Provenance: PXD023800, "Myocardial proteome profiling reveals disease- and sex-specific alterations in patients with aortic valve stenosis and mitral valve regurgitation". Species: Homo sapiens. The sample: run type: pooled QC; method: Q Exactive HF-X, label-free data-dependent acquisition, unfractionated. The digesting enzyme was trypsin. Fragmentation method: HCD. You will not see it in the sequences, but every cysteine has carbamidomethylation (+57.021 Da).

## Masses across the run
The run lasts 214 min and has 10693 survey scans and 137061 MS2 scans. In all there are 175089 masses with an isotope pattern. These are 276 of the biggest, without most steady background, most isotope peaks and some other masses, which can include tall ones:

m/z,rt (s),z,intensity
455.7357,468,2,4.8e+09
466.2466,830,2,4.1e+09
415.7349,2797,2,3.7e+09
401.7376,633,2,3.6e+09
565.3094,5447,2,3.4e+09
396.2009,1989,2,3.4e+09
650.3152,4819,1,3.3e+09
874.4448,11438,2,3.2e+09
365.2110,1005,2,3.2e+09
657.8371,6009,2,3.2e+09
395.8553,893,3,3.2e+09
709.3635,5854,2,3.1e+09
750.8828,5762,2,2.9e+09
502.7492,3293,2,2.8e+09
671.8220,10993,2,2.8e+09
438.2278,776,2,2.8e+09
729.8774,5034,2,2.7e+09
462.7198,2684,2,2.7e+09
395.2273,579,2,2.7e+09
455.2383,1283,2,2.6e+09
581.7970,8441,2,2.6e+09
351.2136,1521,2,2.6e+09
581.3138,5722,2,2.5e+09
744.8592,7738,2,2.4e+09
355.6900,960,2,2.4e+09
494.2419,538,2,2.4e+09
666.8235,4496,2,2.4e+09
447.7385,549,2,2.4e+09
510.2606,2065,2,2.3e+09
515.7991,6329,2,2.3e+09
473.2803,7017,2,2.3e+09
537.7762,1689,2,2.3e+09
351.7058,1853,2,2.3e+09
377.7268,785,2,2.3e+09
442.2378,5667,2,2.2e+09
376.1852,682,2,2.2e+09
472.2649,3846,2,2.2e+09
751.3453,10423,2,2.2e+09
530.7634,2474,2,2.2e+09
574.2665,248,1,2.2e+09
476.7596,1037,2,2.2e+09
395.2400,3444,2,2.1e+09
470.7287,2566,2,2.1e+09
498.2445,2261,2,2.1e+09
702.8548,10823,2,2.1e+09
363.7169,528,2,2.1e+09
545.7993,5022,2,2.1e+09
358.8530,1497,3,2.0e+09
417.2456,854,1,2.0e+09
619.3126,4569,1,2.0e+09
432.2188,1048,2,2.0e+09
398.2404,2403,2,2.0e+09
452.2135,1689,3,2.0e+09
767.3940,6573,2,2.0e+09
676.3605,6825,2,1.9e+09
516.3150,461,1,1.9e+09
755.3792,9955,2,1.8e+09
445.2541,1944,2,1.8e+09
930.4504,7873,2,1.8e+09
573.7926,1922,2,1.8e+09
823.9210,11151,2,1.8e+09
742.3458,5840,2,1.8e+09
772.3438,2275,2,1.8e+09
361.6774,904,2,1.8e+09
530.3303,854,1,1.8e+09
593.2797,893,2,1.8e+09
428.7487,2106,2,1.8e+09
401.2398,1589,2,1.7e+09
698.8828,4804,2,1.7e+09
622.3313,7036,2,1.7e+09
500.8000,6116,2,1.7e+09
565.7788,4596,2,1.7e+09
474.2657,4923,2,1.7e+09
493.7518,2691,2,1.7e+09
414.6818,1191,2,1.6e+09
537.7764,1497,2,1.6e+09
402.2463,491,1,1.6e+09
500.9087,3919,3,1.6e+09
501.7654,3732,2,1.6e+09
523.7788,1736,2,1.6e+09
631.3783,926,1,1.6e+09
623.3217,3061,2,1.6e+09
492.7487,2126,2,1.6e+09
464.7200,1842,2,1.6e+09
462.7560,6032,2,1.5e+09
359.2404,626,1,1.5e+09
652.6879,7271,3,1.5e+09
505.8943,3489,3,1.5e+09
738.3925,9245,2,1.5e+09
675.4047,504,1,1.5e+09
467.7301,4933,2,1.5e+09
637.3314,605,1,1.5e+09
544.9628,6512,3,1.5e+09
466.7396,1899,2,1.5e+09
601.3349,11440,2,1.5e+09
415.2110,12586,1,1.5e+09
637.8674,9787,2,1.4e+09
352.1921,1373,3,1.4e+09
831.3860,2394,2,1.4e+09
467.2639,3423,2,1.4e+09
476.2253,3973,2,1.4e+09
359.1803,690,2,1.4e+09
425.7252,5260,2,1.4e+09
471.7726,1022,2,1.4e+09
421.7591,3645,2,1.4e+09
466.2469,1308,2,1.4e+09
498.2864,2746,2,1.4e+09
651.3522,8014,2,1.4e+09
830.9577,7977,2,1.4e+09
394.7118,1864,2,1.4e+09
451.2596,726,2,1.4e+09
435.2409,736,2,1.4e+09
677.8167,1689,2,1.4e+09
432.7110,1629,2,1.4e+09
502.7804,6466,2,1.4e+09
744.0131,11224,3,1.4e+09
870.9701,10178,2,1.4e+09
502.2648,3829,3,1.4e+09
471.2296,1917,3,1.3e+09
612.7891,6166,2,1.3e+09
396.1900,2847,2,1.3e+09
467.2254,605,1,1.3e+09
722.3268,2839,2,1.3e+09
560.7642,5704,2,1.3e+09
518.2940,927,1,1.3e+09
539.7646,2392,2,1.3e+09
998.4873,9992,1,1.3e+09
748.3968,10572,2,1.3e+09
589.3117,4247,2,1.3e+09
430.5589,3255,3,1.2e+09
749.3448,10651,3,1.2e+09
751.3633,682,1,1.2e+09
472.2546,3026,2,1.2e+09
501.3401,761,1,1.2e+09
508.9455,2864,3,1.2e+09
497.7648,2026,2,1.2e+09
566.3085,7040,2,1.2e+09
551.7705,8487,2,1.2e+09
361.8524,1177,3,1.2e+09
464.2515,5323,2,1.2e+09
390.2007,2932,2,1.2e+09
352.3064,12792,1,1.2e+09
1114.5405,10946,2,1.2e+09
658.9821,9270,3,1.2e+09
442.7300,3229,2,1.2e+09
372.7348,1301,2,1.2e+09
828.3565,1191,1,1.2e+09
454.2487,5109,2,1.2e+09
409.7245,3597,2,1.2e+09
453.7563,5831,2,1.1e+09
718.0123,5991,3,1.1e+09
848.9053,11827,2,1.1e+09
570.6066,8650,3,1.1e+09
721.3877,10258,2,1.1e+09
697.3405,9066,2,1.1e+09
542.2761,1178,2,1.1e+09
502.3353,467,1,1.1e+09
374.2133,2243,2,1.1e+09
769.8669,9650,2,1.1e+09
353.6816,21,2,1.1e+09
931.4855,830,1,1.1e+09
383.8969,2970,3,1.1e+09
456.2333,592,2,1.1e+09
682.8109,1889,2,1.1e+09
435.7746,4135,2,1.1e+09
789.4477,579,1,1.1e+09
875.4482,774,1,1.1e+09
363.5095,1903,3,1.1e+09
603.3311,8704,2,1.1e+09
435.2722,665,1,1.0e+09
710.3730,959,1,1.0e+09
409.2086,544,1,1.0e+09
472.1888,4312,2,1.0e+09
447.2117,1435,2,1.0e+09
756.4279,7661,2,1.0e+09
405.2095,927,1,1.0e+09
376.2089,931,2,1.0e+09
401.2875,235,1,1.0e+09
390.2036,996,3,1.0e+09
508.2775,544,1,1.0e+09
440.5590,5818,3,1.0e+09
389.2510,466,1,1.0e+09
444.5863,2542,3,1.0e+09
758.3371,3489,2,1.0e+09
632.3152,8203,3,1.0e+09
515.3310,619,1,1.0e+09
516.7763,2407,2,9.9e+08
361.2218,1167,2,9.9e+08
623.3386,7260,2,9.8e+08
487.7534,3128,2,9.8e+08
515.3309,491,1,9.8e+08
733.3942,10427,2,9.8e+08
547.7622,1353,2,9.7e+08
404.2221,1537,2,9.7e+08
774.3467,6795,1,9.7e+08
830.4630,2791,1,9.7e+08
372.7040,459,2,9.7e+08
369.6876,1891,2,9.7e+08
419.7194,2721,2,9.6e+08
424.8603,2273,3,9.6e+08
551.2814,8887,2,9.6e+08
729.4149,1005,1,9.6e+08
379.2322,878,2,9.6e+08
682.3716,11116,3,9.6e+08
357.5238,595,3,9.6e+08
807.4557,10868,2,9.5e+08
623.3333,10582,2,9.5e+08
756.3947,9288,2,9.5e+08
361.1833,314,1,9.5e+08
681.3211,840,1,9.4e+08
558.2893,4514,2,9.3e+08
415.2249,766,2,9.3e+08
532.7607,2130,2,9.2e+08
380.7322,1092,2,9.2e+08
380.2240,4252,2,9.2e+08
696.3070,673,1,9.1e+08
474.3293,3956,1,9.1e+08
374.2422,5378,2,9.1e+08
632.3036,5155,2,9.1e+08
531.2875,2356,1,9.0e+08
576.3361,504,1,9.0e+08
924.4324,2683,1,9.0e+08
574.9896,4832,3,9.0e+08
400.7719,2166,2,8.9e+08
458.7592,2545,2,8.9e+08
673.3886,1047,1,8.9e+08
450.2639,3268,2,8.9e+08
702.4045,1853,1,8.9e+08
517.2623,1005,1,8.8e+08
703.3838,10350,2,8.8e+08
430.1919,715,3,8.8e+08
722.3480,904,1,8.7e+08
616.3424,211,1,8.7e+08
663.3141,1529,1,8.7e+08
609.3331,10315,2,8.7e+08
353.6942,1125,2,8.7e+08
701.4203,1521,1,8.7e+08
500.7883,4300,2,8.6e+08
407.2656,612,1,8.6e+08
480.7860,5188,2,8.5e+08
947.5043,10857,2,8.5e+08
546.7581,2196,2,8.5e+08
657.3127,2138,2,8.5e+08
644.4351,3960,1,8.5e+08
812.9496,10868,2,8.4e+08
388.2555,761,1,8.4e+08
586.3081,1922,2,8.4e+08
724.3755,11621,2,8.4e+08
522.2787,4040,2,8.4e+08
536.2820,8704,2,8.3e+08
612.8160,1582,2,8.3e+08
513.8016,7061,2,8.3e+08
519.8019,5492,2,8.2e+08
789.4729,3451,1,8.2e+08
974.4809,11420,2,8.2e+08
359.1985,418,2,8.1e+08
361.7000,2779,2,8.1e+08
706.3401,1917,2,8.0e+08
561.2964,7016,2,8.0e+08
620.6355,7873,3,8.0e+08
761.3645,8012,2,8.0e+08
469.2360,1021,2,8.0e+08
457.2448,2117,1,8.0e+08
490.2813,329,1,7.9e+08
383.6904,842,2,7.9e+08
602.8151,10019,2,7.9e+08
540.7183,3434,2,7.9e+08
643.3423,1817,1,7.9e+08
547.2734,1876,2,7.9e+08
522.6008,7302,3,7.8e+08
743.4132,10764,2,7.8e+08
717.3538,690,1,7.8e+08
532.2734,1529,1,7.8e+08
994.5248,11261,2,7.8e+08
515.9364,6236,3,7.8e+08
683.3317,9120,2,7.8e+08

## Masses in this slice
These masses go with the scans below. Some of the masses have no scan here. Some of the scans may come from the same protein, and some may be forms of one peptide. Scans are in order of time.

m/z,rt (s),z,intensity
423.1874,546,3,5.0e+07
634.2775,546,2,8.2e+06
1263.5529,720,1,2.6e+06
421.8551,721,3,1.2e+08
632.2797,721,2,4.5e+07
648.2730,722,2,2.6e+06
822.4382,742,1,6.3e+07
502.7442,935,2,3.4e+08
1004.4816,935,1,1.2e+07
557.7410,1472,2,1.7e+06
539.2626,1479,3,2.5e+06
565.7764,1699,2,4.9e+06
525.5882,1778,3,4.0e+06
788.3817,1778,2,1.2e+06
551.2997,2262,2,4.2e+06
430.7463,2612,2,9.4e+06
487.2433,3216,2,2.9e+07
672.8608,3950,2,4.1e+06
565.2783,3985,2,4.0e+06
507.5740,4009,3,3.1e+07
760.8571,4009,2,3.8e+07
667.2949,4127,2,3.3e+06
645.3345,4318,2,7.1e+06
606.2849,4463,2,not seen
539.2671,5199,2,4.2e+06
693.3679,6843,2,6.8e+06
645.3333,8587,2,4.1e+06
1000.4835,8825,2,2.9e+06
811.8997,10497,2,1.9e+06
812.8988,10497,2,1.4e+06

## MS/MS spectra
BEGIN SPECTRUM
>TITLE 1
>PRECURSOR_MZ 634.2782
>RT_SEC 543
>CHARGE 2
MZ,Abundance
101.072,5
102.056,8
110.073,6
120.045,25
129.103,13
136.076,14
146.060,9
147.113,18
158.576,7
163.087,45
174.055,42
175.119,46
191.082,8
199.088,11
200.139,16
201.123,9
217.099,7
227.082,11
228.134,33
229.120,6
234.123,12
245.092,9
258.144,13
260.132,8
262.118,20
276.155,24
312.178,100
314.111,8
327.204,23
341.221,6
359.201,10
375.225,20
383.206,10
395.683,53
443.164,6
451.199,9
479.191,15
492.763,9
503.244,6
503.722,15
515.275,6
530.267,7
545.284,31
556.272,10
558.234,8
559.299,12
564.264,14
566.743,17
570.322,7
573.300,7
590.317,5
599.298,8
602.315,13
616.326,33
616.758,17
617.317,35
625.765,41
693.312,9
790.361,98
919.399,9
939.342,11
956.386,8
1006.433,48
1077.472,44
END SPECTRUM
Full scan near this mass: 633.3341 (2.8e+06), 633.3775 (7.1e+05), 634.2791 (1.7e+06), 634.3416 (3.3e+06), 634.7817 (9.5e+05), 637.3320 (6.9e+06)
Leading candidate: W(+3.99)ASEPEHDHR
Confidence: 90%
Protein: Cytochrome c1, heme protein, mitochondrial (CYC1, P08574)
Interpreted peaks: 102.056 (immonium E), 110.073 (immonium H), 163.087 (a1), 175.119 (y1), 234.123 (a2), 262.118 (b2), 312.178 (y2), 395.683 (y6++), 451.199 (y7-H2O++), 479.191 (int. PEHD), 503.722 (y8++), 564.264 (y4), 625.765 (parent-NH3++), 693.312 (y5), 790.361 (y6), 919.399 (y7), 956.386 (b8), 1006.433 (y8), 1077.472 (y9)

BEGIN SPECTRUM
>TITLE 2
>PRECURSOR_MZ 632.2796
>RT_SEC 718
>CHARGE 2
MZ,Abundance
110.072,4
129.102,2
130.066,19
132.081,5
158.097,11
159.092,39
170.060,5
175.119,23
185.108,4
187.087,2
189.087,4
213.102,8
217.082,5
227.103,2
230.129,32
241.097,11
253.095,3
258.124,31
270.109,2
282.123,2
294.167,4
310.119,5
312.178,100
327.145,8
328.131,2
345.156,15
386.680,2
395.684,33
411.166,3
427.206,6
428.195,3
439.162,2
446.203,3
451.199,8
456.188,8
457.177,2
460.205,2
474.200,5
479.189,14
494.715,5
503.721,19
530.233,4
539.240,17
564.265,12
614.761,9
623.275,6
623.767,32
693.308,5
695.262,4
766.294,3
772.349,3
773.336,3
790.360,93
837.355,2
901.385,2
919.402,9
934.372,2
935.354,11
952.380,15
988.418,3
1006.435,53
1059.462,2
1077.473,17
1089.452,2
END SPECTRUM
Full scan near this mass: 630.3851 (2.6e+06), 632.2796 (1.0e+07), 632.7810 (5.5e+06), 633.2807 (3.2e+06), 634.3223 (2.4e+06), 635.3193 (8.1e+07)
Compared with scan 1, this peptide measures about 4.00 Da lighter. Recurring here: that scan's y4, y5, y6, y6++, y7, y8, y8++ and y9. Moved by the same mass: that scan's b2 to 258.124, b8 to 952.380.
Leading candidate: WASEPEHDHR
Confidence: 99%
Protein: Cytochrome c1, heme protein, mitochondrial (CYC1, P08574)
Interpreted peaks: 110.072 (immonium H), 159.092 (immonium W), 175.119 (y1), 189.087 (int. SE-CO), 217.082 (int. SE), 227.103 (int. EP), 230.129 (a2), 253.095 (int. HD), 258.124 (b2), 294.167 (y2-H2O), 312.178 (y2), 327.145 (b3-H2O), 345.156 (b3), 386.680 (y6-H2O++), 395.684 (y6++), 427.206 (y3), 446.203 (a4), 451.199 (y7-H2O++), 456.188 (b4-H2O), 460.205 (y7++), 474.200 (b4), 479.189 (int. PEHD), 494.715 (y8-H2O++), 503.721 (y8++), 530.233 (y9-H2O++), 539.240 (y9++), 564.265 (y4), 623.275 (parent-H2O++), 623.767 (parent-NH3++), 693.308 (y5), 772.349 (y6-H2O), 773.336 (y6-NH3), 790.360 (y6), 837.355 (b7), 901.385 (y7-H2O), 919.402 (y7), 934.372 (b8-H2O), 952.380 (b8), 988.418 (y8-H2O), 1006.435 (y8), 1059.462 (y9-H2O), 1077.473 (y9)

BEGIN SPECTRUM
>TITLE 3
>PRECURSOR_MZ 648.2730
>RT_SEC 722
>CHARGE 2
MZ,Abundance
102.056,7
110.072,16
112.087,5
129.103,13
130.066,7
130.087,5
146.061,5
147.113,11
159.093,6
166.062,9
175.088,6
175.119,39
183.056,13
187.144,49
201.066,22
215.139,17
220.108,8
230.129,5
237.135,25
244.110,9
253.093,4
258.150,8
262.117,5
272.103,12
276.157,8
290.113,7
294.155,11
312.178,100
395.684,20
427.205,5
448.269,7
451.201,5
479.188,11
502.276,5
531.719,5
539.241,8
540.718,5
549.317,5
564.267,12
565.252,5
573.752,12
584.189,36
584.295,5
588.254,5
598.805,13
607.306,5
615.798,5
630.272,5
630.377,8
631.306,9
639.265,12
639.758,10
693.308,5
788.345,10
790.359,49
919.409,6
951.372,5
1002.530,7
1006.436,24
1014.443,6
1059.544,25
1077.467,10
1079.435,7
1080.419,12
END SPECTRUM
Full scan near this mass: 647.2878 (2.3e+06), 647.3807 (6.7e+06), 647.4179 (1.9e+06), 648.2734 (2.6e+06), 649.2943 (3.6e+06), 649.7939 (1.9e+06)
Compared with scan 2, the neutral mass is about 31.99 Da heavier. The peaks in common include that scan's y4, y5, y6, y6++, y7, y8, y9 and y9++. Shifted by that mass: that scan's b2 to 290.113.
Leading candidate: W(+31.99)ASEPEHDHR
Confidence: 90%
Protein: Cytochrome c1, heme protein, mitochondrial (CYC1, P08574)
Interpreted peaks: 102.056 (immonium E), 110.072 (immonium H), 112.087 (immonium R-NH3), 159.093 (immonium W), 175.119 (y1), 253.093 (int. HD), 262.117 (a2), 272.103 (b2-H2O), 290.113 (b2), 312.178 (y2), 395.684 (y6++), 427.205 (y3), 451.201 (y7-H2O++), 479.188 (int. PEHD), 539.241 (y9++), 564.267 (y4), 639.265 (parent-H2O++), 639.758 (parent-NH3++), 693.308 (y5), 790.359 (y6), 919.409 (y7), 1006.436 (y8), 1077.467 (y9)

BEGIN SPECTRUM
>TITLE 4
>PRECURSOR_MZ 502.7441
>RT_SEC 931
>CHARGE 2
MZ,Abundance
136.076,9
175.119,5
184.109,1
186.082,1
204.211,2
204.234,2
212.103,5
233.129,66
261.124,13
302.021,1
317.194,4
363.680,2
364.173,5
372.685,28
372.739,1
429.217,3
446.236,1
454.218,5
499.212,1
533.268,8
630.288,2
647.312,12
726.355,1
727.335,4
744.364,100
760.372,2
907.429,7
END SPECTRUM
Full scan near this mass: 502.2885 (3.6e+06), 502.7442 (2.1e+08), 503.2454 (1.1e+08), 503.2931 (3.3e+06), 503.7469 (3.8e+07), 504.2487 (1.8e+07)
Leading candidate: PYPNSEAAR
Confidence: 99%
Protein: Cytochrome c1, heme protein, mitochondrial (CYC1, P08574)
Interpreted peaks: 136.076 (immonium Y), 175.119 (y1), 184.109 (int. PN-CO), 212.103 (int. PN), 233.129 (a2), 261.124 (b2), 317.194 (y3), 363.680 (y7-H2O++), 364.173 (y7-NH3++), 372.685 (y7++), 446.236 (y4), 454.218 (y8++), 499.212 (int. PNSEA), 533.268 (y5), 630.288 (y6-NH3), 647.312 (y6), 726.355 (y7-H2O), 727.335 (y7-NH3), 744.364 (y7), 907.429 (y8)

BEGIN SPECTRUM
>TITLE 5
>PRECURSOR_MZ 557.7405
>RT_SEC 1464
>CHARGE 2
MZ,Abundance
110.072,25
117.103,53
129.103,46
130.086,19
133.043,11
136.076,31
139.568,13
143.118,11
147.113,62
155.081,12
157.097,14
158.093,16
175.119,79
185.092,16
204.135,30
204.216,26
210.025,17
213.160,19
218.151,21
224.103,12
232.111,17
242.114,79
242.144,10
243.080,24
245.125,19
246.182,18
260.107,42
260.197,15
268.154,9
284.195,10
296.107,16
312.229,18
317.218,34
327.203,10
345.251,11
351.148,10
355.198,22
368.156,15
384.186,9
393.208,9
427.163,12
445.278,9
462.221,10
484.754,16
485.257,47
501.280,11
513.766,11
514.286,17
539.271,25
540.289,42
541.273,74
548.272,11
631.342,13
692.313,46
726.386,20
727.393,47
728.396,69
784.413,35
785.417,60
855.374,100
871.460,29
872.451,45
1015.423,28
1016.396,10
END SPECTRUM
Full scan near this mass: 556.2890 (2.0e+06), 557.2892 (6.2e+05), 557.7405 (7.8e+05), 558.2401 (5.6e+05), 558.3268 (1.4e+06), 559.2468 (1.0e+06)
Leading candidate: VCYTEDEAK
Confidence: 99%
Protein: Cytochrome c1, heme protein, mitochondrial (CYC1, P08574)
Interpreted peaks: 129.103 (y1-H2O), 130.086 (y1-NH3), 133.043 (immonium C(cam)), 136.076 (immonium Y), 147.113 (y1), 218.151 (y2), 232.111 (a2), 260.107 (b2), 462.221 (y4), 692.313 (y6), 855.374 (y7)

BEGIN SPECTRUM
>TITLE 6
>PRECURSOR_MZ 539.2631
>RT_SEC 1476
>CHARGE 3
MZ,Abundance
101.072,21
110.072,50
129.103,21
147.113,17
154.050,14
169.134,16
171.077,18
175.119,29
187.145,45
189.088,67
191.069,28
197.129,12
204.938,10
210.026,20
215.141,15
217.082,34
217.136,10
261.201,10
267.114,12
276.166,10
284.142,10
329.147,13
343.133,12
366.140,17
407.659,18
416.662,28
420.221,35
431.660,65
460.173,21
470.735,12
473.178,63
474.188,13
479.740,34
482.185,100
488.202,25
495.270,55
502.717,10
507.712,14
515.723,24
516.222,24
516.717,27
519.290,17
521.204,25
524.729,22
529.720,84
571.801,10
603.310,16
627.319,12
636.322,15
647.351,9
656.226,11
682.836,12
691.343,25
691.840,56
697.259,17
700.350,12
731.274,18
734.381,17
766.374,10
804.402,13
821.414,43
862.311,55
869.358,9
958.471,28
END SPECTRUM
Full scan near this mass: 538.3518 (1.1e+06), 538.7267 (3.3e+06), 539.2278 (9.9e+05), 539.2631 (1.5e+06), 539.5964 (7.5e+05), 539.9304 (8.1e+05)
Leading candidate: SEQEAIHSSQVGTSR
Confidence: 99%
Protein: Xin actin-binding repeat-containing protein 2 (XIRP2, A4UGR9)
Interpreted peaks: 101.072 (immonium Q), 110.072 (immonium H), 175.119 (y1), 189.088 (a2), 217.082 (b2), 329.147 (int. QEA), 420.221 (y4), 470.735 (y9-H2O++), 474.188 (b4), 479.740 (y9++), 519.290 (y5), 571.801 (y11++), 627.319 (y12-H2O++), 636.322 (y12++), 647.351 (y6), 691.343 (y13-H2O++), 691.840 (y13-NH3++), 700.350 (y13++), 734.381 (y7), 821.414 (y8), 958.471 (y9)

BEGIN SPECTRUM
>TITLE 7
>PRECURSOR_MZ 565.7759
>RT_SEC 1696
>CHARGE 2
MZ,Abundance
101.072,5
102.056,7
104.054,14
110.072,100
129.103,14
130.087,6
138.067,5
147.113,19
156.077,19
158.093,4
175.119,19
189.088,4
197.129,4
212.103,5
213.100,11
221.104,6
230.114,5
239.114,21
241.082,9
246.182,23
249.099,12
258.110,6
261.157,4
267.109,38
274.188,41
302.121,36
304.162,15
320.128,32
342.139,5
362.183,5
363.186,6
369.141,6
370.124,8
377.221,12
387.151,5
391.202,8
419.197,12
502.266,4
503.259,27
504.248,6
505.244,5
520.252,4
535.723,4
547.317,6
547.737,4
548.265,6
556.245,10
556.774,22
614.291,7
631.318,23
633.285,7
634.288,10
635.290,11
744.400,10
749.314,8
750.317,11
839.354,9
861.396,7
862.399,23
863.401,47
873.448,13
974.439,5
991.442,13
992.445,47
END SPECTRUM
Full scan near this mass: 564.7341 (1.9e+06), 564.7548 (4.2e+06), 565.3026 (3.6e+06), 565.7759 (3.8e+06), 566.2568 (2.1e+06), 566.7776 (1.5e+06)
Leading candidate: QEEIQGGDVR
Confidence: 99%
Protein: Xin actin-binding repeat-containing protein 2 (XIRP2, A4UGR9)
Interpreted peaks: 101.072 (a1), 102.056 (immonium E), 158.093 (y1-NH3), 175.119 (y1), 230.114 (a2), 241.082 (b2-NH3), 258.110 (b2), 274.188 (y2), 369.141 (b3-H2O), 370.124 (b3-NH3), 387.151 (b3), 503.259 (y5), 556.774 (parent-H2O++), 614.291 (y6-NH3), 631.318 (y6), 744.400 (y7), 839.354 (b8-H2O), 873.448 (y8)

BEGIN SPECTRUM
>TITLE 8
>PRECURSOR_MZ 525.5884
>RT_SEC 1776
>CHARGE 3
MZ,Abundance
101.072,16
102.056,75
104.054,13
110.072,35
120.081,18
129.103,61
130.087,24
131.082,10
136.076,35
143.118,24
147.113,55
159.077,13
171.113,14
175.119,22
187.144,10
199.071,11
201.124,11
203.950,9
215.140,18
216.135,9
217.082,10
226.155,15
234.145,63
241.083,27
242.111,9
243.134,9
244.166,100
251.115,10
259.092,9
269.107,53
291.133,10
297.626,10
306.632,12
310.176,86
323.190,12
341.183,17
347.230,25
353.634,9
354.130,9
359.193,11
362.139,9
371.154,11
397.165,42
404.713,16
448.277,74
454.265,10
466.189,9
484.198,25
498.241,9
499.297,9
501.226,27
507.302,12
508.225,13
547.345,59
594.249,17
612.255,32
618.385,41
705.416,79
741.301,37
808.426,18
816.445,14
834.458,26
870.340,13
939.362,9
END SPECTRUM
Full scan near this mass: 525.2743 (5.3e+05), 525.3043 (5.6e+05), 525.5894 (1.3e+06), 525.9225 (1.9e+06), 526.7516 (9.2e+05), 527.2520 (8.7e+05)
Leading candidate: MHQSQEESAVTISK
Confidence: 99%
Protein: Xin actin-binding repeat-containing protein 2 (XIRP2, A4UGR9)
Interpreted peaks: 101.072 (immonium Q), 102.056 (immonium E), 104.054 (immonium M), 110.072 (immonium H), 129.103 (y1-H2O), 130.087 (y1-NH3), 131.082 (int. SA-CO), 143.118 (int. AV-CO), 147.113 (y1), 159.077 (int. SA), 171.113 (int. AV), 187.144 (int. TI-CO), 199.071 (int. ES-H2O), 201.124 (int. VT), 215.140 (int. TI), 216.135 (y2-H2O), 217.082 (int. ES), 234.145 (y2), 241.083 (int. EE-H2O), 259.092 (int. EE), 269.107 (b2), 297.626 (b5-H2O++), 306.632 (b5++), 347.230 (y3), 359.193 (int. SAVT), 371.154 (b6++), 397.165 (b3), 448.277 (y4), 466.189 (b4-H2O), 484.198 (b4), 547.345 (y5), 594.249 (b5-H2O), 612.255 (b5), 618.385 (y6), 705.416 (y7), 741.301 (b6), 816.445 (y8-H2O), 834.458 (y8), 870.340 (b7), 939.362 (b8-H2O)

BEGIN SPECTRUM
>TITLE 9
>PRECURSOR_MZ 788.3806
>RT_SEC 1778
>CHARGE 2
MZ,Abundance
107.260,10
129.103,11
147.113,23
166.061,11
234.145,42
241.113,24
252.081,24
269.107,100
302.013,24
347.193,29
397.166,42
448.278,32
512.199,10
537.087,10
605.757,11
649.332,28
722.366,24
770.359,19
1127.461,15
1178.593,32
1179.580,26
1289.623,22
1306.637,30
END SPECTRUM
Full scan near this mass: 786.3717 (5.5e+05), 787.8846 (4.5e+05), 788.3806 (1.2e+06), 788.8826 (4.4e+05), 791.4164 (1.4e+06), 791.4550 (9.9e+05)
Leading candidate: MHQSQEESAVTISK selected as M+1
Confidence: 90%
Protein: Xin actin-binding repeat-containing protein 2 (XIRP2, A4UGR9)
Interpreted peaks: 129.103 (y1-H2O), 147.113 (y1), 234.145 (y2), 241.113 (a2), 269.107 (b2), 397.166 (b3), 448.278 (y4), 605.757 (b11-H2O++), 722.366 (y13++), 1178.593 (y11), 1289.623 (y12-NH3), 1306.637 (y12)

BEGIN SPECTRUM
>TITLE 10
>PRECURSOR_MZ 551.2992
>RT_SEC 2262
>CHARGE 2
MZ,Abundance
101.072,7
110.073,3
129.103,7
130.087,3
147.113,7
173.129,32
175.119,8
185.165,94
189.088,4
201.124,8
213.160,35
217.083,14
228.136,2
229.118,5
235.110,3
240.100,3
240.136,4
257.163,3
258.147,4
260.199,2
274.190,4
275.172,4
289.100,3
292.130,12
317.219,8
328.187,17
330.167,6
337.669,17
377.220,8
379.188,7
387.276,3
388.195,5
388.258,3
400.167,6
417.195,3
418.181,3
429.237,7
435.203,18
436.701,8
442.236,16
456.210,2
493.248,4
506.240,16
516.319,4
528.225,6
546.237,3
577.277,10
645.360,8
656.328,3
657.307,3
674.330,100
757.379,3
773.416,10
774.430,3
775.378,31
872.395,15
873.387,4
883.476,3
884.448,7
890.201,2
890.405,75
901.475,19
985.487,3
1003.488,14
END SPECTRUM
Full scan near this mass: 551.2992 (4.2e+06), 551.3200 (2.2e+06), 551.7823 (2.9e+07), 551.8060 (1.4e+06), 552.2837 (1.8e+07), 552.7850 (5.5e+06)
Leading candidate: TVQQEEIVR
Confidence: 99%
Protein: Xin actin-binding repeat-containing protein 2 (XIRP2, A4UGR9)
Interpreted peaks: 101.072 (immonium Q), 173.129 (a2), 175.119 (y1), 201.124 (b2), 257.163 (y2-NH3), 274.190 (y2), 387.276 (y3), 442.236 (y7-H2O++), 516.319 (y4), 645.360 (y5), 773.416 (y6), 883.476 (y7-H2O), 884.448 (y7-NH3), 901.475 (y7)
Probable co-eluting peptide: VLDTPAACQK (2+), giving 147.113 (y1), 213.160 (b2), 275.172 (y2), 328.187 (b3), 429.237 (b4), 435.203 (y3), 506.240 (y4), 577.277 (y5), 674.330 (y6), 775.378 (y7), 890.405 (y8), 1003.488 (y9)

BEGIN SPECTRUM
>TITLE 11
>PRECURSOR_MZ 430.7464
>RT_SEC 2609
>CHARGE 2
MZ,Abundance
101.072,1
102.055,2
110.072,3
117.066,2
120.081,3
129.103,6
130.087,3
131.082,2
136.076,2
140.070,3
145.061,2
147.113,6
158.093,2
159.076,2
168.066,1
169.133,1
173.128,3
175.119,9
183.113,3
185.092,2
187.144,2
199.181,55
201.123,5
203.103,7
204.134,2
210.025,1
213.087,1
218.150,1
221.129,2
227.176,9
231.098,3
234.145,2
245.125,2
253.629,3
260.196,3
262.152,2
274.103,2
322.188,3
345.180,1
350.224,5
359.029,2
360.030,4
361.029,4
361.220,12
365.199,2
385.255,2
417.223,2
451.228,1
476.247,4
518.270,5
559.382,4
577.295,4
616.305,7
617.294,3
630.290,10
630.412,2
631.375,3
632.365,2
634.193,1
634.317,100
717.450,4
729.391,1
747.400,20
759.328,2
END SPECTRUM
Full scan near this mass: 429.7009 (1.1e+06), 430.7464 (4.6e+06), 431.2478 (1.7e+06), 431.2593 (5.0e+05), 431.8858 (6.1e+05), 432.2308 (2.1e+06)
Leading candidate: IIGTDVSR
Confidence: 99%
Protein: Xin actin-binding repeat-containing protein 2 (XIRP2, A4UGR9)
Interpreted peaks: 131.082 (int. GT-CO), 158.093 (y1-NH3), 159.076 (int. GT), 175.119 (y1), 199.181 (a2), 227.176 (b2), 245.125 (y2-NH3), 262.152 (y2), 274.103 (int. GTD), 361.220 (y3), 365.199 (y7-H2O++), 476.247 (y4), 577.295 (y5), 616.305 (y6-H2O), 617.294 (y6-NH3), 634.317 (y6), 729.391 (y7-H2O), 747.400 (y7)

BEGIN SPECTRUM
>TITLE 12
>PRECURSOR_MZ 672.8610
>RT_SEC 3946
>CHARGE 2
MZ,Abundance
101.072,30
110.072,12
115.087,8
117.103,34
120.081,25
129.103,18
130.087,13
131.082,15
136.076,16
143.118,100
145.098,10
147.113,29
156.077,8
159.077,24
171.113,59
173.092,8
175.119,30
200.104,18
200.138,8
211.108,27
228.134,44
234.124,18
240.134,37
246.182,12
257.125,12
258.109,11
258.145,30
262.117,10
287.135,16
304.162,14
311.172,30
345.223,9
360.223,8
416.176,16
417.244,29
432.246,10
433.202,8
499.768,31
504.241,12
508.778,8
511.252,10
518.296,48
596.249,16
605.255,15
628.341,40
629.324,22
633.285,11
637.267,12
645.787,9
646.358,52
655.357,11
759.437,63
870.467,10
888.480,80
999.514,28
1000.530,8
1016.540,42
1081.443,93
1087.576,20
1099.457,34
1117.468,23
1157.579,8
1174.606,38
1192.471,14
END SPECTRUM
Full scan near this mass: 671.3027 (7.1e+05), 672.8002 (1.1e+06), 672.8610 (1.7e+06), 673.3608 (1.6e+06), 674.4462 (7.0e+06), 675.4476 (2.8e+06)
Leading candidate: GISAQEIQTGNVK
Confidence: 99%
Protein: Xin actin-binding repeat-containing protein 2 (XIRP2, A4UGR9)
Interpreted peaks: 101.072 (immonium Q), 129.103 (y1-H2O), 130.087 (y1-NH3), 131.082 (int. SA-CO), 143.118 (a2), 147.113 (y1), 159.077 (int. SA), 171.113 (b2), 200.104 (int. AQ), 240.134 (b3-H2O), 246.182 (y2), 258.109 (int. QE), 258.145 (b3), 287.135 (int. SAQ), 311.172 (b4-H2O), 360.223 (y3), 416.176 (int. SAQE), 417.244 (y4), 499.768 (y9-H2O++), 508.778 (y9++), 518.296 (y5), 628.341 (y6-H2O), 629.324 (y6-NH3), 646.358 (y6), 759.437 (y7), 870.467 (y8-H2O), 888.480 (y8), 999.514 (y9-NH3), 1016.540 (y9), 1087.576 (y10), 1157.579 (y11-NH3), 1174.606 (y11)

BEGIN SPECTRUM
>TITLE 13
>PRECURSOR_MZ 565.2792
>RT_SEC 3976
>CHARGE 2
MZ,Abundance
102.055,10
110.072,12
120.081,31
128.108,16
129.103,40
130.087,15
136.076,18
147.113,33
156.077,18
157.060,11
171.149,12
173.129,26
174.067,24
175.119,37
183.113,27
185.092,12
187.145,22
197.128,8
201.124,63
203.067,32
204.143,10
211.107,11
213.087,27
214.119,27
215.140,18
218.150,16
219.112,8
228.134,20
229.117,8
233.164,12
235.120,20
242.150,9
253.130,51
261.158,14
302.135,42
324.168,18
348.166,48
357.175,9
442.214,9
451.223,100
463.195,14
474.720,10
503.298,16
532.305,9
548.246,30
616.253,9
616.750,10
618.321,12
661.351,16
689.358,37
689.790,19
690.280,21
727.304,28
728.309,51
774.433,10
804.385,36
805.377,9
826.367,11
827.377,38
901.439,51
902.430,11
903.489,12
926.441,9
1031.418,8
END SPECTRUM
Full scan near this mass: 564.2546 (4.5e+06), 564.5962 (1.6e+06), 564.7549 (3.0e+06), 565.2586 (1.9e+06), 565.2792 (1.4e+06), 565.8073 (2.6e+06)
Leading candidate: EVPDADSLQR
Confidence: 99%
Protein: Xin actin-binding repeat-containing protein 2 (XIRP2, A4UGR9)
Interpreted peaks: 102.055 (a1), 175.119 (y1), 201.124 (a2), 211.107 (b2-H2O), 229.117 (b2), 442.214 (y8-H2O++), 451.223 (y8++), 503.298 (y4), 618.321 (y5), 689.358 (y6), 804.385 (y7), 827.377 (b8), 901.439 (y8)
Probable co-eluting peptide: LNEIEGTLNK (2+), giving 147.113 (y1), 228.134 (b2), 261.158 (y2), 357.175 (b3), 532.305 (y5), 661.351 (y6), 774.433 (y7)

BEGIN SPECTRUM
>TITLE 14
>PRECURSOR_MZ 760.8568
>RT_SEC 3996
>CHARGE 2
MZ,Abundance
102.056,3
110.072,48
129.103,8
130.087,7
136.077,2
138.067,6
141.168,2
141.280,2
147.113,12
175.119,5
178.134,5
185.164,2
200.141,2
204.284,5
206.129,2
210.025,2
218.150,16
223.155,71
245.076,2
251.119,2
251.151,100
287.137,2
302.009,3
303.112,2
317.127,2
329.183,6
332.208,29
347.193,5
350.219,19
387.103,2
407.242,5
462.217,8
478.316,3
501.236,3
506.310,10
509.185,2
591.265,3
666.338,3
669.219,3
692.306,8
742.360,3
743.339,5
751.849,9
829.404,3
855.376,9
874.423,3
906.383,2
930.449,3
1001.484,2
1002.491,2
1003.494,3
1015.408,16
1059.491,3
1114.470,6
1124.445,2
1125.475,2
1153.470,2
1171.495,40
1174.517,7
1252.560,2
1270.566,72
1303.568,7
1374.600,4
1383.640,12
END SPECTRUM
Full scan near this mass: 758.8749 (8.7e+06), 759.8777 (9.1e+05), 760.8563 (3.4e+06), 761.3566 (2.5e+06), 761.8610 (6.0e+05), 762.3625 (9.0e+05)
Against scan 5, this peptide measures about 406.23 Da heavier. Recurring here: that scan's y1, y2, y4, y6 and y7. Shifted by that mass: scan 5's b2 to 666.338 (b6 here).
Leading candidate: HLVGVCYTEDEAK
Confidence: 99%
Protein: Cytochrome c1, heme protein, mitochondrial (CYC1, P08574)
Interpreted peaks: 102.056 (immonium E), 110.072 (immonium H), 129.103 (y1-H2O), 130.087 (y1-NH3), 136.077 (immonium Y), 147.113 (y1), 200.141 (y2-H2O), 218.150 (y2), 223.155 (a2), 245.076 (int. ED), 251.151 (b2), 317.127 (int. GVC), 329.183 (y3-H2O), 332.208 (b3-H2O), 347.193 (y3), 350.219 (b3), 407.242 (b4), 462.217 (y4), 478.316 (a5), 506.310 (b5), 509.185 (int. YTED), 591.265 (y5), 666.338 (b6), 692.306 (y6), 751.849 (parent-H2O++), 829.404 (b7), 855.376 (y7), 930.449 (b8), 1015.408 (y8), 1059.491 (b9), 1114.470 (y9), 1153.470 (y10-H2O), 1171.495 (y10), 1174.517 (b10), 1252.560 (y11-H2O), 1270.566 (y11), 1303.568 (b11), 1374.600 (b12), 1383.640 (y12)

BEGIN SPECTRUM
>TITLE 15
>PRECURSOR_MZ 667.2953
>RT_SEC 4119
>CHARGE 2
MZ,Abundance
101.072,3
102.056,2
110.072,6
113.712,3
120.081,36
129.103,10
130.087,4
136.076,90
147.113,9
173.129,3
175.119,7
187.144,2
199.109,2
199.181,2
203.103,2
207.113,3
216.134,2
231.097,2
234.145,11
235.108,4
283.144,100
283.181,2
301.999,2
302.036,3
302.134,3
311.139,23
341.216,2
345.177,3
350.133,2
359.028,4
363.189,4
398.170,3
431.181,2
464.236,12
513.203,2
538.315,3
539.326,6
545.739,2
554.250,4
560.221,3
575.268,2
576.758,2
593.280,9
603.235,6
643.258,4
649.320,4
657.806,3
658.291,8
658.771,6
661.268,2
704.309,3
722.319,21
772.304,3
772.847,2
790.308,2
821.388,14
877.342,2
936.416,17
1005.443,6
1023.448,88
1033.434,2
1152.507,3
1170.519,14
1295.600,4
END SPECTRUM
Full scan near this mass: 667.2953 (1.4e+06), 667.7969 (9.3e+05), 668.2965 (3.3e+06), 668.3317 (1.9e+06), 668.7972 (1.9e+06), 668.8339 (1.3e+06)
Leading candidate: YFSDVEETESK
Confidence: 99%
Protein: Xin actin-binding repeat-containing protein 2 (XIRP2, A4UGR9)
Interpreted peaks: 102.056 (immonium E), 120.081 (immonium F), 129.103 (y1-H2O), 130.087 (y1-NH3), 136.076 (immonium Y), 147.113 (y1), 203.103 (int. ET-CO), 207.113 (int. FS-CO), 216.134 (y2-H2O), 231.097 (int. ET), 234.145 (y2), 235.108 (int. FS), 283.144 (a2), 302.134 (int. SDV), 311.139 (b2), 345.177 (y3-H2O), 350.133 (int. FSD), 363.189 (y3), 398.170 (b3), 431.181 (int. SDVE), 464.236 (y4), 513.203 (b4), 575.268 (y5-H2O), 576.758 (y10-H2O++), 593.280 (y5), 658.291 (parent-H2O++), 704.309 (y6-H2O), 722.319 (y6), 821.388 (y7), 936.416 (y8), 1005.443 (y9-H2O), 1023.448 (y9), 1152.507 (y10-H2O), 1170.519 (y10)

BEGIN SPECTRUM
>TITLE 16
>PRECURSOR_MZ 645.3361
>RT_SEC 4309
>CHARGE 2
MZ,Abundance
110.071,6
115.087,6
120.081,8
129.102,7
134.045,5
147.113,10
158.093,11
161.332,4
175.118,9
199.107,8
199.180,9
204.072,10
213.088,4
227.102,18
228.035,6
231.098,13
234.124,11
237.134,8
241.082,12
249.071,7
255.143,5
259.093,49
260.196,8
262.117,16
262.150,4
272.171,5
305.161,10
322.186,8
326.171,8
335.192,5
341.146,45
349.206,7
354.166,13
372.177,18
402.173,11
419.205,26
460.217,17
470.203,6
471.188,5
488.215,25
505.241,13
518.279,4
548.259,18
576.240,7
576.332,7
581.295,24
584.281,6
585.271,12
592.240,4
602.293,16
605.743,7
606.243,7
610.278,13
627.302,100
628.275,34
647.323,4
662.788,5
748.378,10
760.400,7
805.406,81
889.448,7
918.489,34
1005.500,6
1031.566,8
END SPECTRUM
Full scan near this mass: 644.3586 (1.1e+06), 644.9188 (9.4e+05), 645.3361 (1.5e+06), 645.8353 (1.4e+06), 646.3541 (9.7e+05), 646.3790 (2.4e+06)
Leading candidate: EEIIGGDVQTTK
Confidence: 99%
Protein: Xin actin-binding repeat-containing protein 2 (XIRP2, A4UGR9)
Interpreted peaks: 129.102 (y1-H2O), 147.113 (y1), 231.098 (a2), 241.082 (b2-H2O), 259.093 (b2), 349.206 (y3), 354.166 (b3-H2O), 372.177 (b3), 576.332 (y5), 581.295 (b6-H2O), 748.378 (y7), 805.406 (y8), 918.489 (y9), 1031.566 (y10)

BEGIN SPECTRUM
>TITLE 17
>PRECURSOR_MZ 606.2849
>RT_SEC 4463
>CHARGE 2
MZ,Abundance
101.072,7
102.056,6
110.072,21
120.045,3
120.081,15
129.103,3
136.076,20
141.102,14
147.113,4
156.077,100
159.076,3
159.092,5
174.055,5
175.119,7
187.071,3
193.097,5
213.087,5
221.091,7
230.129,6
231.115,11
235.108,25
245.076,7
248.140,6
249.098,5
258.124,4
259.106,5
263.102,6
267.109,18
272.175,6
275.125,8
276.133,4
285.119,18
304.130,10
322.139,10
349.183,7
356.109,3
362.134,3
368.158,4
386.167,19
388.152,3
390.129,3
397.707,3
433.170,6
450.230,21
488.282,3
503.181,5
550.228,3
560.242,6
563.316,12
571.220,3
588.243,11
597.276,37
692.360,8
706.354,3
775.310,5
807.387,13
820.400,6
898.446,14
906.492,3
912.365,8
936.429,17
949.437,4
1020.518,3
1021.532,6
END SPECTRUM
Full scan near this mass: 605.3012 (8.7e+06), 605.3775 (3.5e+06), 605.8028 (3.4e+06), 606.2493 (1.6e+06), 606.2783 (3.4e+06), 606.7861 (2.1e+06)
Leading candidate: QFEDEITSSR
Confidence: 90%
Protein: Xin actin-binding repeat-containing protein 2 (XIRP2, A4UGR9)
Interpreted peaks: 101.072 (a1), 102.056 (immonium E), 120.081 (immonium F), 175.119 (y1), 248.140 (a2), 258.124 (b2-H2O), 259.106 (b2-NH3), 276.133 (b2), 349.183 (y3), 388.152 (b3-NH3), 450.230 (y4), 503.181 (b4-NH3), 563.316 (y5), 597.276 (parent-H2O++), 692.360 (y6), 807.387 (y7), 936.429 (y8)
Probable co-eluting peptide: DFENSMNQVK (2+), giving 147.113 (y1), 263.102 (b2), 488.282 (y4), 706.354 (y6), 820.400 (y7), 949.437 (y8)

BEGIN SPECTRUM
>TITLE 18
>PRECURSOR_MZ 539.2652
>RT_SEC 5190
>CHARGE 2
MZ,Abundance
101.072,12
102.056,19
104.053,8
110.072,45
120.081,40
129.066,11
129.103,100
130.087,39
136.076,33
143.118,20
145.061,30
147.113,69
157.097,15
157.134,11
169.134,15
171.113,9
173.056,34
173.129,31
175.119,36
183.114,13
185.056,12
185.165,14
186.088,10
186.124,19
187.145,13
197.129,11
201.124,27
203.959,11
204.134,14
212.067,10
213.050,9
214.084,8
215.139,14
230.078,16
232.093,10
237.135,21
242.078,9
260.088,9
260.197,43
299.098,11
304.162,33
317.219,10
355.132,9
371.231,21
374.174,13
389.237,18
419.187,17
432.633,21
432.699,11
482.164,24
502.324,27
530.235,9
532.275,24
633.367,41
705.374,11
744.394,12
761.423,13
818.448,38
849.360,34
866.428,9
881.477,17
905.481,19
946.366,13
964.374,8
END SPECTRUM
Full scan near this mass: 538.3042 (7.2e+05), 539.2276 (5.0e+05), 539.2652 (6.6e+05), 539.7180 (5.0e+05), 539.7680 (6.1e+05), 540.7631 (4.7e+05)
Leading candidate: DGSGQMLEIK
Confidence: 99%
Protein: Xin actin-binding repeat-containing protein 2 (XIRP2, A4UGR9)
Interpreted peaks: 101.072 (immonium Q), 102.056 (immonium E), 104.053 (immonium M), 129.103 (y1-H2O), 130.087 (y1-NH3), 145.061 (a2), 147.113 (y1), 173.056 (b2), 232.093 (a3), 242.078 (b3-H2O), 260.088 (b3), 260.197 (y2), 299.098 (b4-H2O), 371.231 (y3-H2O), 374.174 (int. MLE), 389.237 (y3), 502.324 (y4), 633.367 (y5), 744.394 (y6-NH3), 761.423 (y6), 818.448 (y7), 905.481 (y8)

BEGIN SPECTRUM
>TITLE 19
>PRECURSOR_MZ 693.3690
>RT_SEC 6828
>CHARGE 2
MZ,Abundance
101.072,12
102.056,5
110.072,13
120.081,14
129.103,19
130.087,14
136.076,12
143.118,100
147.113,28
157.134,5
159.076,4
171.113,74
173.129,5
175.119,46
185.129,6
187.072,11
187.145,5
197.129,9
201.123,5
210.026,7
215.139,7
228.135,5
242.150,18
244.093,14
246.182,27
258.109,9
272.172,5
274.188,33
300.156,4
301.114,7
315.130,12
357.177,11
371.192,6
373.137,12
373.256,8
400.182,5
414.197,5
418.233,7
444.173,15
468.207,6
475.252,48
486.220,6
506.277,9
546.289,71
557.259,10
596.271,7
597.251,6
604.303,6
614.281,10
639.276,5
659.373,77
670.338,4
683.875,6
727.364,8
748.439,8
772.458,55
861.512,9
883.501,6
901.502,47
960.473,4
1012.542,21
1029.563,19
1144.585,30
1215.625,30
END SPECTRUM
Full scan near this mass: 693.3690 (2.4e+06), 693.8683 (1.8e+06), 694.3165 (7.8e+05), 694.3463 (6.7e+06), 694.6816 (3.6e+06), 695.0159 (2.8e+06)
Leading candidate: GIADQEIIAGGDVK
Confidence: 99%
Protein: Xin actin-binding repeat-containing protein 2 (XIRP2, A4UGR9)
Interpreted peaks: 101.072 (immonium Q), 102.056 (immonium E), 129.103 (y1-H2O), 130.087 (y1-NH3), 143.118 (a2), 147.113 (y1), 157.134 (int. IA-CO), 159.076 (int. AD-CO), 171.113 (b2), 185.129 (int. IA), 187.072 (int. AD), 242.150 (b3), 244.093 (int. DQ), 246.182 (y2), 258.109 (int. QE), 300.156 (int. IAD), 301.114 (int. AGGD), 315.130 (int. ADQ), 357.177 (b4), 371.192 (int. QEI), 373.137 (int. DQE), 418.233 (y4), 444.173 (int. ADQE), 468.207 (b5-NH3), 475.252 (y5), 486.220 (int. DQEI), 506.277 (y10-H2O++), 546.289 (y6), 596.271 (b6-H2O), 597.251 (b6-NH3), 614.281 (b6), 659.373 (y7), 727.364 (b7), 772.458 (y8), 901.502 (y9), 1012.542 (y10-NH3), 1029.563 (y10), 1144.585 (y11), 1215.625 (y12)

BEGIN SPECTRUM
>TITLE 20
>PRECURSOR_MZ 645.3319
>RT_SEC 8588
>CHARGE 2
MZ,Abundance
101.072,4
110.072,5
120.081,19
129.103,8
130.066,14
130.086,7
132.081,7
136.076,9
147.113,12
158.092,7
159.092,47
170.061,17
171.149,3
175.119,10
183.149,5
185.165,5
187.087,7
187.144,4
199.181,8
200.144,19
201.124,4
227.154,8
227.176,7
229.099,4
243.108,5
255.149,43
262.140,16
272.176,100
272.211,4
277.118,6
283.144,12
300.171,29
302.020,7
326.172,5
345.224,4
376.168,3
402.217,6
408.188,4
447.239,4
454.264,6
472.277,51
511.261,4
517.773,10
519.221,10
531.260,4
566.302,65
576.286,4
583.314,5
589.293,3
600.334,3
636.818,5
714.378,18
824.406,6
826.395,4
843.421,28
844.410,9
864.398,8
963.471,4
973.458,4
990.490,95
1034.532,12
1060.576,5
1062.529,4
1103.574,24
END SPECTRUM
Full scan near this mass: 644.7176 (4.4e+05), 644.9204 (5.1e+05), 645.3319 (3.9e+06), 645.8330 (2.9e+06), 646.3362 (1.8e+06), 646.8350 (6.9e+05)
Leading candidate: WLFENQPIDK
Confidence: 99%
Protein: Xin actin-binding repeat-containing protein 2 (XIRP2, A4UGR9)
Interpreted peaks: 101.072 (immonium Q), 120.081 (immonium F), 129.103 (y1-H2O), 130.086 (y1-NH3), 147.113 (y1), 159.092 (immonium W), 243.108 (int. NQ), 262.140 (y2), 272.176 (a2), 277.118 (int. FE), 300.171 (b2), 326.172 (int. PID), 447.239 (b3), 454.264 (y4-H2O), 472.277 (y4), 519.221 (int. FENQ), 576.286 (b4), 583.314 (y5-NH3), 600.334 (y5), 636.818 (parent-NH3++), 714.378 (y6), 826.395 (y7-NH3), 843.421 (y7), 973.458 (y8-NH3), 990.490 (y8), 1103.574 (y9)

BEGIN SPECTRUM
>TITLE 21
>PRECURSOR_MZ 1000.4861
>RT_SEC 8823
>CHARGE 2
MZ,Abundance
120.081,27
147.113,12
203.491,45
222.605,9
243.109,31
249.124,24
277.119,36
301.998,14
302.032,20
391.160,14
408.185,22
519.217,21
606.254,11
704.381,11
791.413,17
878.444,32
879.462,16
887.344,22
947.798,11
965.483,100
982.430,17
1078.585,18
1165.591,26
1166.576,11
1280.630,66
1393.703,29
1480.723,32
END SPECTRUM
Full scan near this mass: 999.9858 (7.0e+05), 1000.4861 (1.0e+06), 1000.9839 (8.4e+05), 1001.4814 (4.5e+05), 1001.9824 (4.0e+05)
Leading candidate: FENQSLDSISSSSEEVLK selected as M+1
Confidence: 99%
Protein: Xin actin-binding repeat-containing protein 2 (XIRP2, A4UGR9)
Interpreted peaks: 120.081 (immonium F), 147.113 (y1), 243.109 (int. NQ), 249.124 (a2), 277.119 (b2), 391.160 (b3), 519.217 (b4), 606.254 (b5), 704.381 (y6), 791.413 (y7), 878.444 (y8), 965.483 (y9), 1165.591 (y11), 1280.630 (y12), 1393.703 (y13), 1480.723 (y14)

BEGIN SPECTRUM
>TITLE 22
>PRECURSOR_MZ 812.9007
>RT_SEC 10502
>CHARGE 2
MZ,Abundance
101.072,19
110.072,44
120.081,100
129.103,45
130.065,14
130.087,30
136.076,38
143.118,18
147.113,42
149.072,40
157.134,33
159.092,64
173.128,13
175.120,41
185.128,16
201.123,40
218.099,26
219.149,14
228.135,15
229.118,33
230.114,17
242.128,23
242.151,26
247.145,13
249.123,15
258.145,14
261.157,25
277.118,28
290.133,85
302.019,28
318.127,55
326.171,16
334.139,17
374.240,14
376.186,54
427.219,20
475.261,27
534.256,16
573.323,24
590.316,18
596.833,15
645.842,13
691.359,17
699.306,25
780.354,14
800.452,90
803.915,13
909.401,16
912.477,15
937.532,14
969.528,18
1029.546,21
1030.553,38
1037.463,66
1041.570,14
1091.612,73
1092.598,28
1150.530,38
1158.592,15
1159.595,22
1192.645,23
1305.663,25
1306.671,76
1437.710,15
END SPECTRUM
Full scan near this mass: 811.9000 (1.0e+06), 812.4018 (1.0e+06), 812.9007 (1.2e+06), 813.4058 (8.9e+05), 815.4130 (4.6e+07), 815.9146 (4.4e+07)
Leading candidate: WMFETQPLDTINK selected as M+2
Confidence: 95%
Alternative assignments: WMFETQ(+0.98)PLDTINK selected as M+1 (5%)
The extra dalton could be deamidation or an isotope peak.
Protein: Xin actin-binding repeat-containing protein 2 (XIRP2, A4UGR9)
Interpreted peaks, taking the likeliest candidate: 101.072 (immonium Q), 120.081 (immonium F), 129.103 (y1-H2O), 130.087 (y1-NH3), 147.113 (y1), 159.092 (immonium W), 261.157 (y2), 290.133 (a2), 318.127 (b2), 326.171 (int. PLD), 374.240 (y3), 427.219 (int. PLDT), 590.316 (y5), 800.452 (y7), 1029.546 (y9), 1030.553 (y9 isotope), 1158.592 (y10), 1159.595 (y10 isotope), 1305.663 (y11), 1306.671 (y11 isotope)

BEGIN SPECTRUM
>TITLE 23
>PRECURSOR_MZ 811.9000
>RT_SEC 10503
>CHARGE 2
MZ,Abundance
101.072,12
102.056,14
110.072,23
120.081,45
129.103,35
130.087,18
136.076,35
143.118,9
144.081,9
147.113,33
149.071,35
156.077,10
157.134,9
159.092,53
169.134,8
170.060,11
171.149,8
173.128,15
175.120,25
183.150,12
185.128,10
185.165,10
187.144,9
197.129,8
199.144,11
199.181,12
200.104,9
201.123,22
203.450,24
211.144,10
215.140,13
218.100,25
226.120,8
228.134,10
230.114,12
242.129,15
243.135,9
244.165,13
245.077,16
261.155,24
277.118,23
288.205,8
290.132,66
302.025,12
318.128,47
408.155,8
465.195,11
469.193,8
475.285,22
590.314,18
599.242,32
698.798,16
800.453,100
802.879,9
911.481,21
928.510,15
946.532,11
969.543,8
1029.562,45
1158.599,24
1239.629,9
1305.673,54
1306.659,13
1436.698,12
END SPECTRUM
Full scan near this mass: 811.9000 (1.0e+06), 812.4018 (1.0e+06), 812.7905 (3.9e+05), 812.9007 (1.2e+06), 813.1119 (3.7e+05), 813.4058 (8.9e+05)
Leading candidate: WMFETQPLDTINK
Confidence: 99%
Protein: Xin actin-binding repeat-containing protein 2 (XIRP2, A4UGR9)
Interpreted peaks: 101.072 (immonium Q), 102.056 (immonium E), 120.081 (immonium F), 129.103 (y1-H2O), 130.087 (y1-NH3), 147.113 (y1), 159.092 (immonium W), 183.150 (int. PL-CO), 187.144 (int. TI-CO), 197.129 (int. TI-H2O), 211.144 (int. PL), 215.140 (int. TI), 226.120 (int. QP), 228.134 (int. IN), 230.114 (int. TQ), 261.155 (y2), 277.118 (int. FE), 290.132 (a2), 318.128 (b2), 465.195 (b3), 475.285 (y4), 590.314 (y5), 800.453 (y7), 911.481 (y8-NH3), 928.510 (y8), 1029.562 (y9), 1158.599 (y10), 1305.673 (y11), 1436.698 (y12)

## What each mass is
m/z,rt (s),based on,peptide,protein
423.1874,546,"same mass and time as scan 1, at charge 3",W(+3.99)ASEPEHDHR,CYC1
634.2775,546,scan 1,W(+3.99)ASEPEHDHR,CYC1
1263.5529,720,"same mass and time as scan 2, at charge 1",WASEPEHDHR,CYC1
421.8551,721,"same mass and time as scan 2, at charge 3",WASEPEHDHR,CYC1
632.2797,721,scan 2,WASEPEHDHR,CYC1
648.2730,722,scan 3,W(+31.99)ASEPEHDHR,CYC1
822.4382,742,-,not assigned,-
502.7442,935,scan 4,PYPNSEAAR,CYC1
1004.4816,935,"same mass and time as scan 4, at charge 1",PYPNSEAAR,CYC1
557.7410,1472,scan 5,VCYTEDEAK,CYC1
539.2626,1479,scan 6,SEQEAIHSSQVGTSR,XIRP2
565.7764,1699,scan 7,QEEIQGGDVR,XIRP2
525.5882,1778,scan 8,MHQSQEESAVTISK,XIRP2
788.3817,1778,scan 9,MHQSQEESAVTISK selected as M+1,XIRP2
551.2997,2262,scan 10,TVQQEEIVR,XIRP2
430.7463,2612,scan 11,IIGTDVSR,XIRP2
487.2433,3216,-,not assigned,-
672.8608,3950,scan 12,GISAQEIQTGNVK,XIRP2
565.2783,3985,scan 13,EVPDADSLQR,XIRP2
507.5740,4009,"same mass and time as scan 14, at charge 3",HLVGVCYTEDEAK,CYC1
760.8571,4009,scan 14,HLVGVCYTEDEAK,CYC1
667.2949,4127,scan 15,YFSDVEETESK,XIRP2
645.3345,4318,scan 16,EEIIGGDVQTTK,XIRP2
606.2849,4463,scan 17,QFEDEITSSR,XIRP2
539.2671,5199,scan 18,DGSGQMLEIK,XIRP2
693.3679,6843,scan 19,GIADQEIIAGGDVK,XIRP2
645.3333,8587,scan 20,WLFENQPIDK,XIRP2
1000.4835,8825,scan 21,FENQSLDSISSSSEEVLK selected as M+1,XIRP2
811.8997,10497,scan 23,WMFETQPLDTINK,XIRP2
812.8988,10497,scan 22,WMFETQPLDTINK selected as M+2,XIRP2

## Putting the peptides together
- Scans 1, 2, 3, 4, 5 and 14: 4 peptides of Cytochrome c1, heme protein, mitochondrial (CYC1, P08574). These scans cover residues 134-146, 178-186 and 276-285 of its 325 residues.
- Scans 6, 7, 8, 9, 10, 11, 12, 13, 15, 16, 17, 18, 19, 20, 21, 22 and 23: 15 peptides of Xin actin-binding repeat-containing protein 2 (XIRP2, A4UGR9). These scans cover residues 86-95, 109-123, 427-440, 494-507, 571-580, 597-609, 658-665, 680-701, 828-836, 866-878, 894-904, 979-988, 1029-1046 and 1066-1075 of its 3374 residues.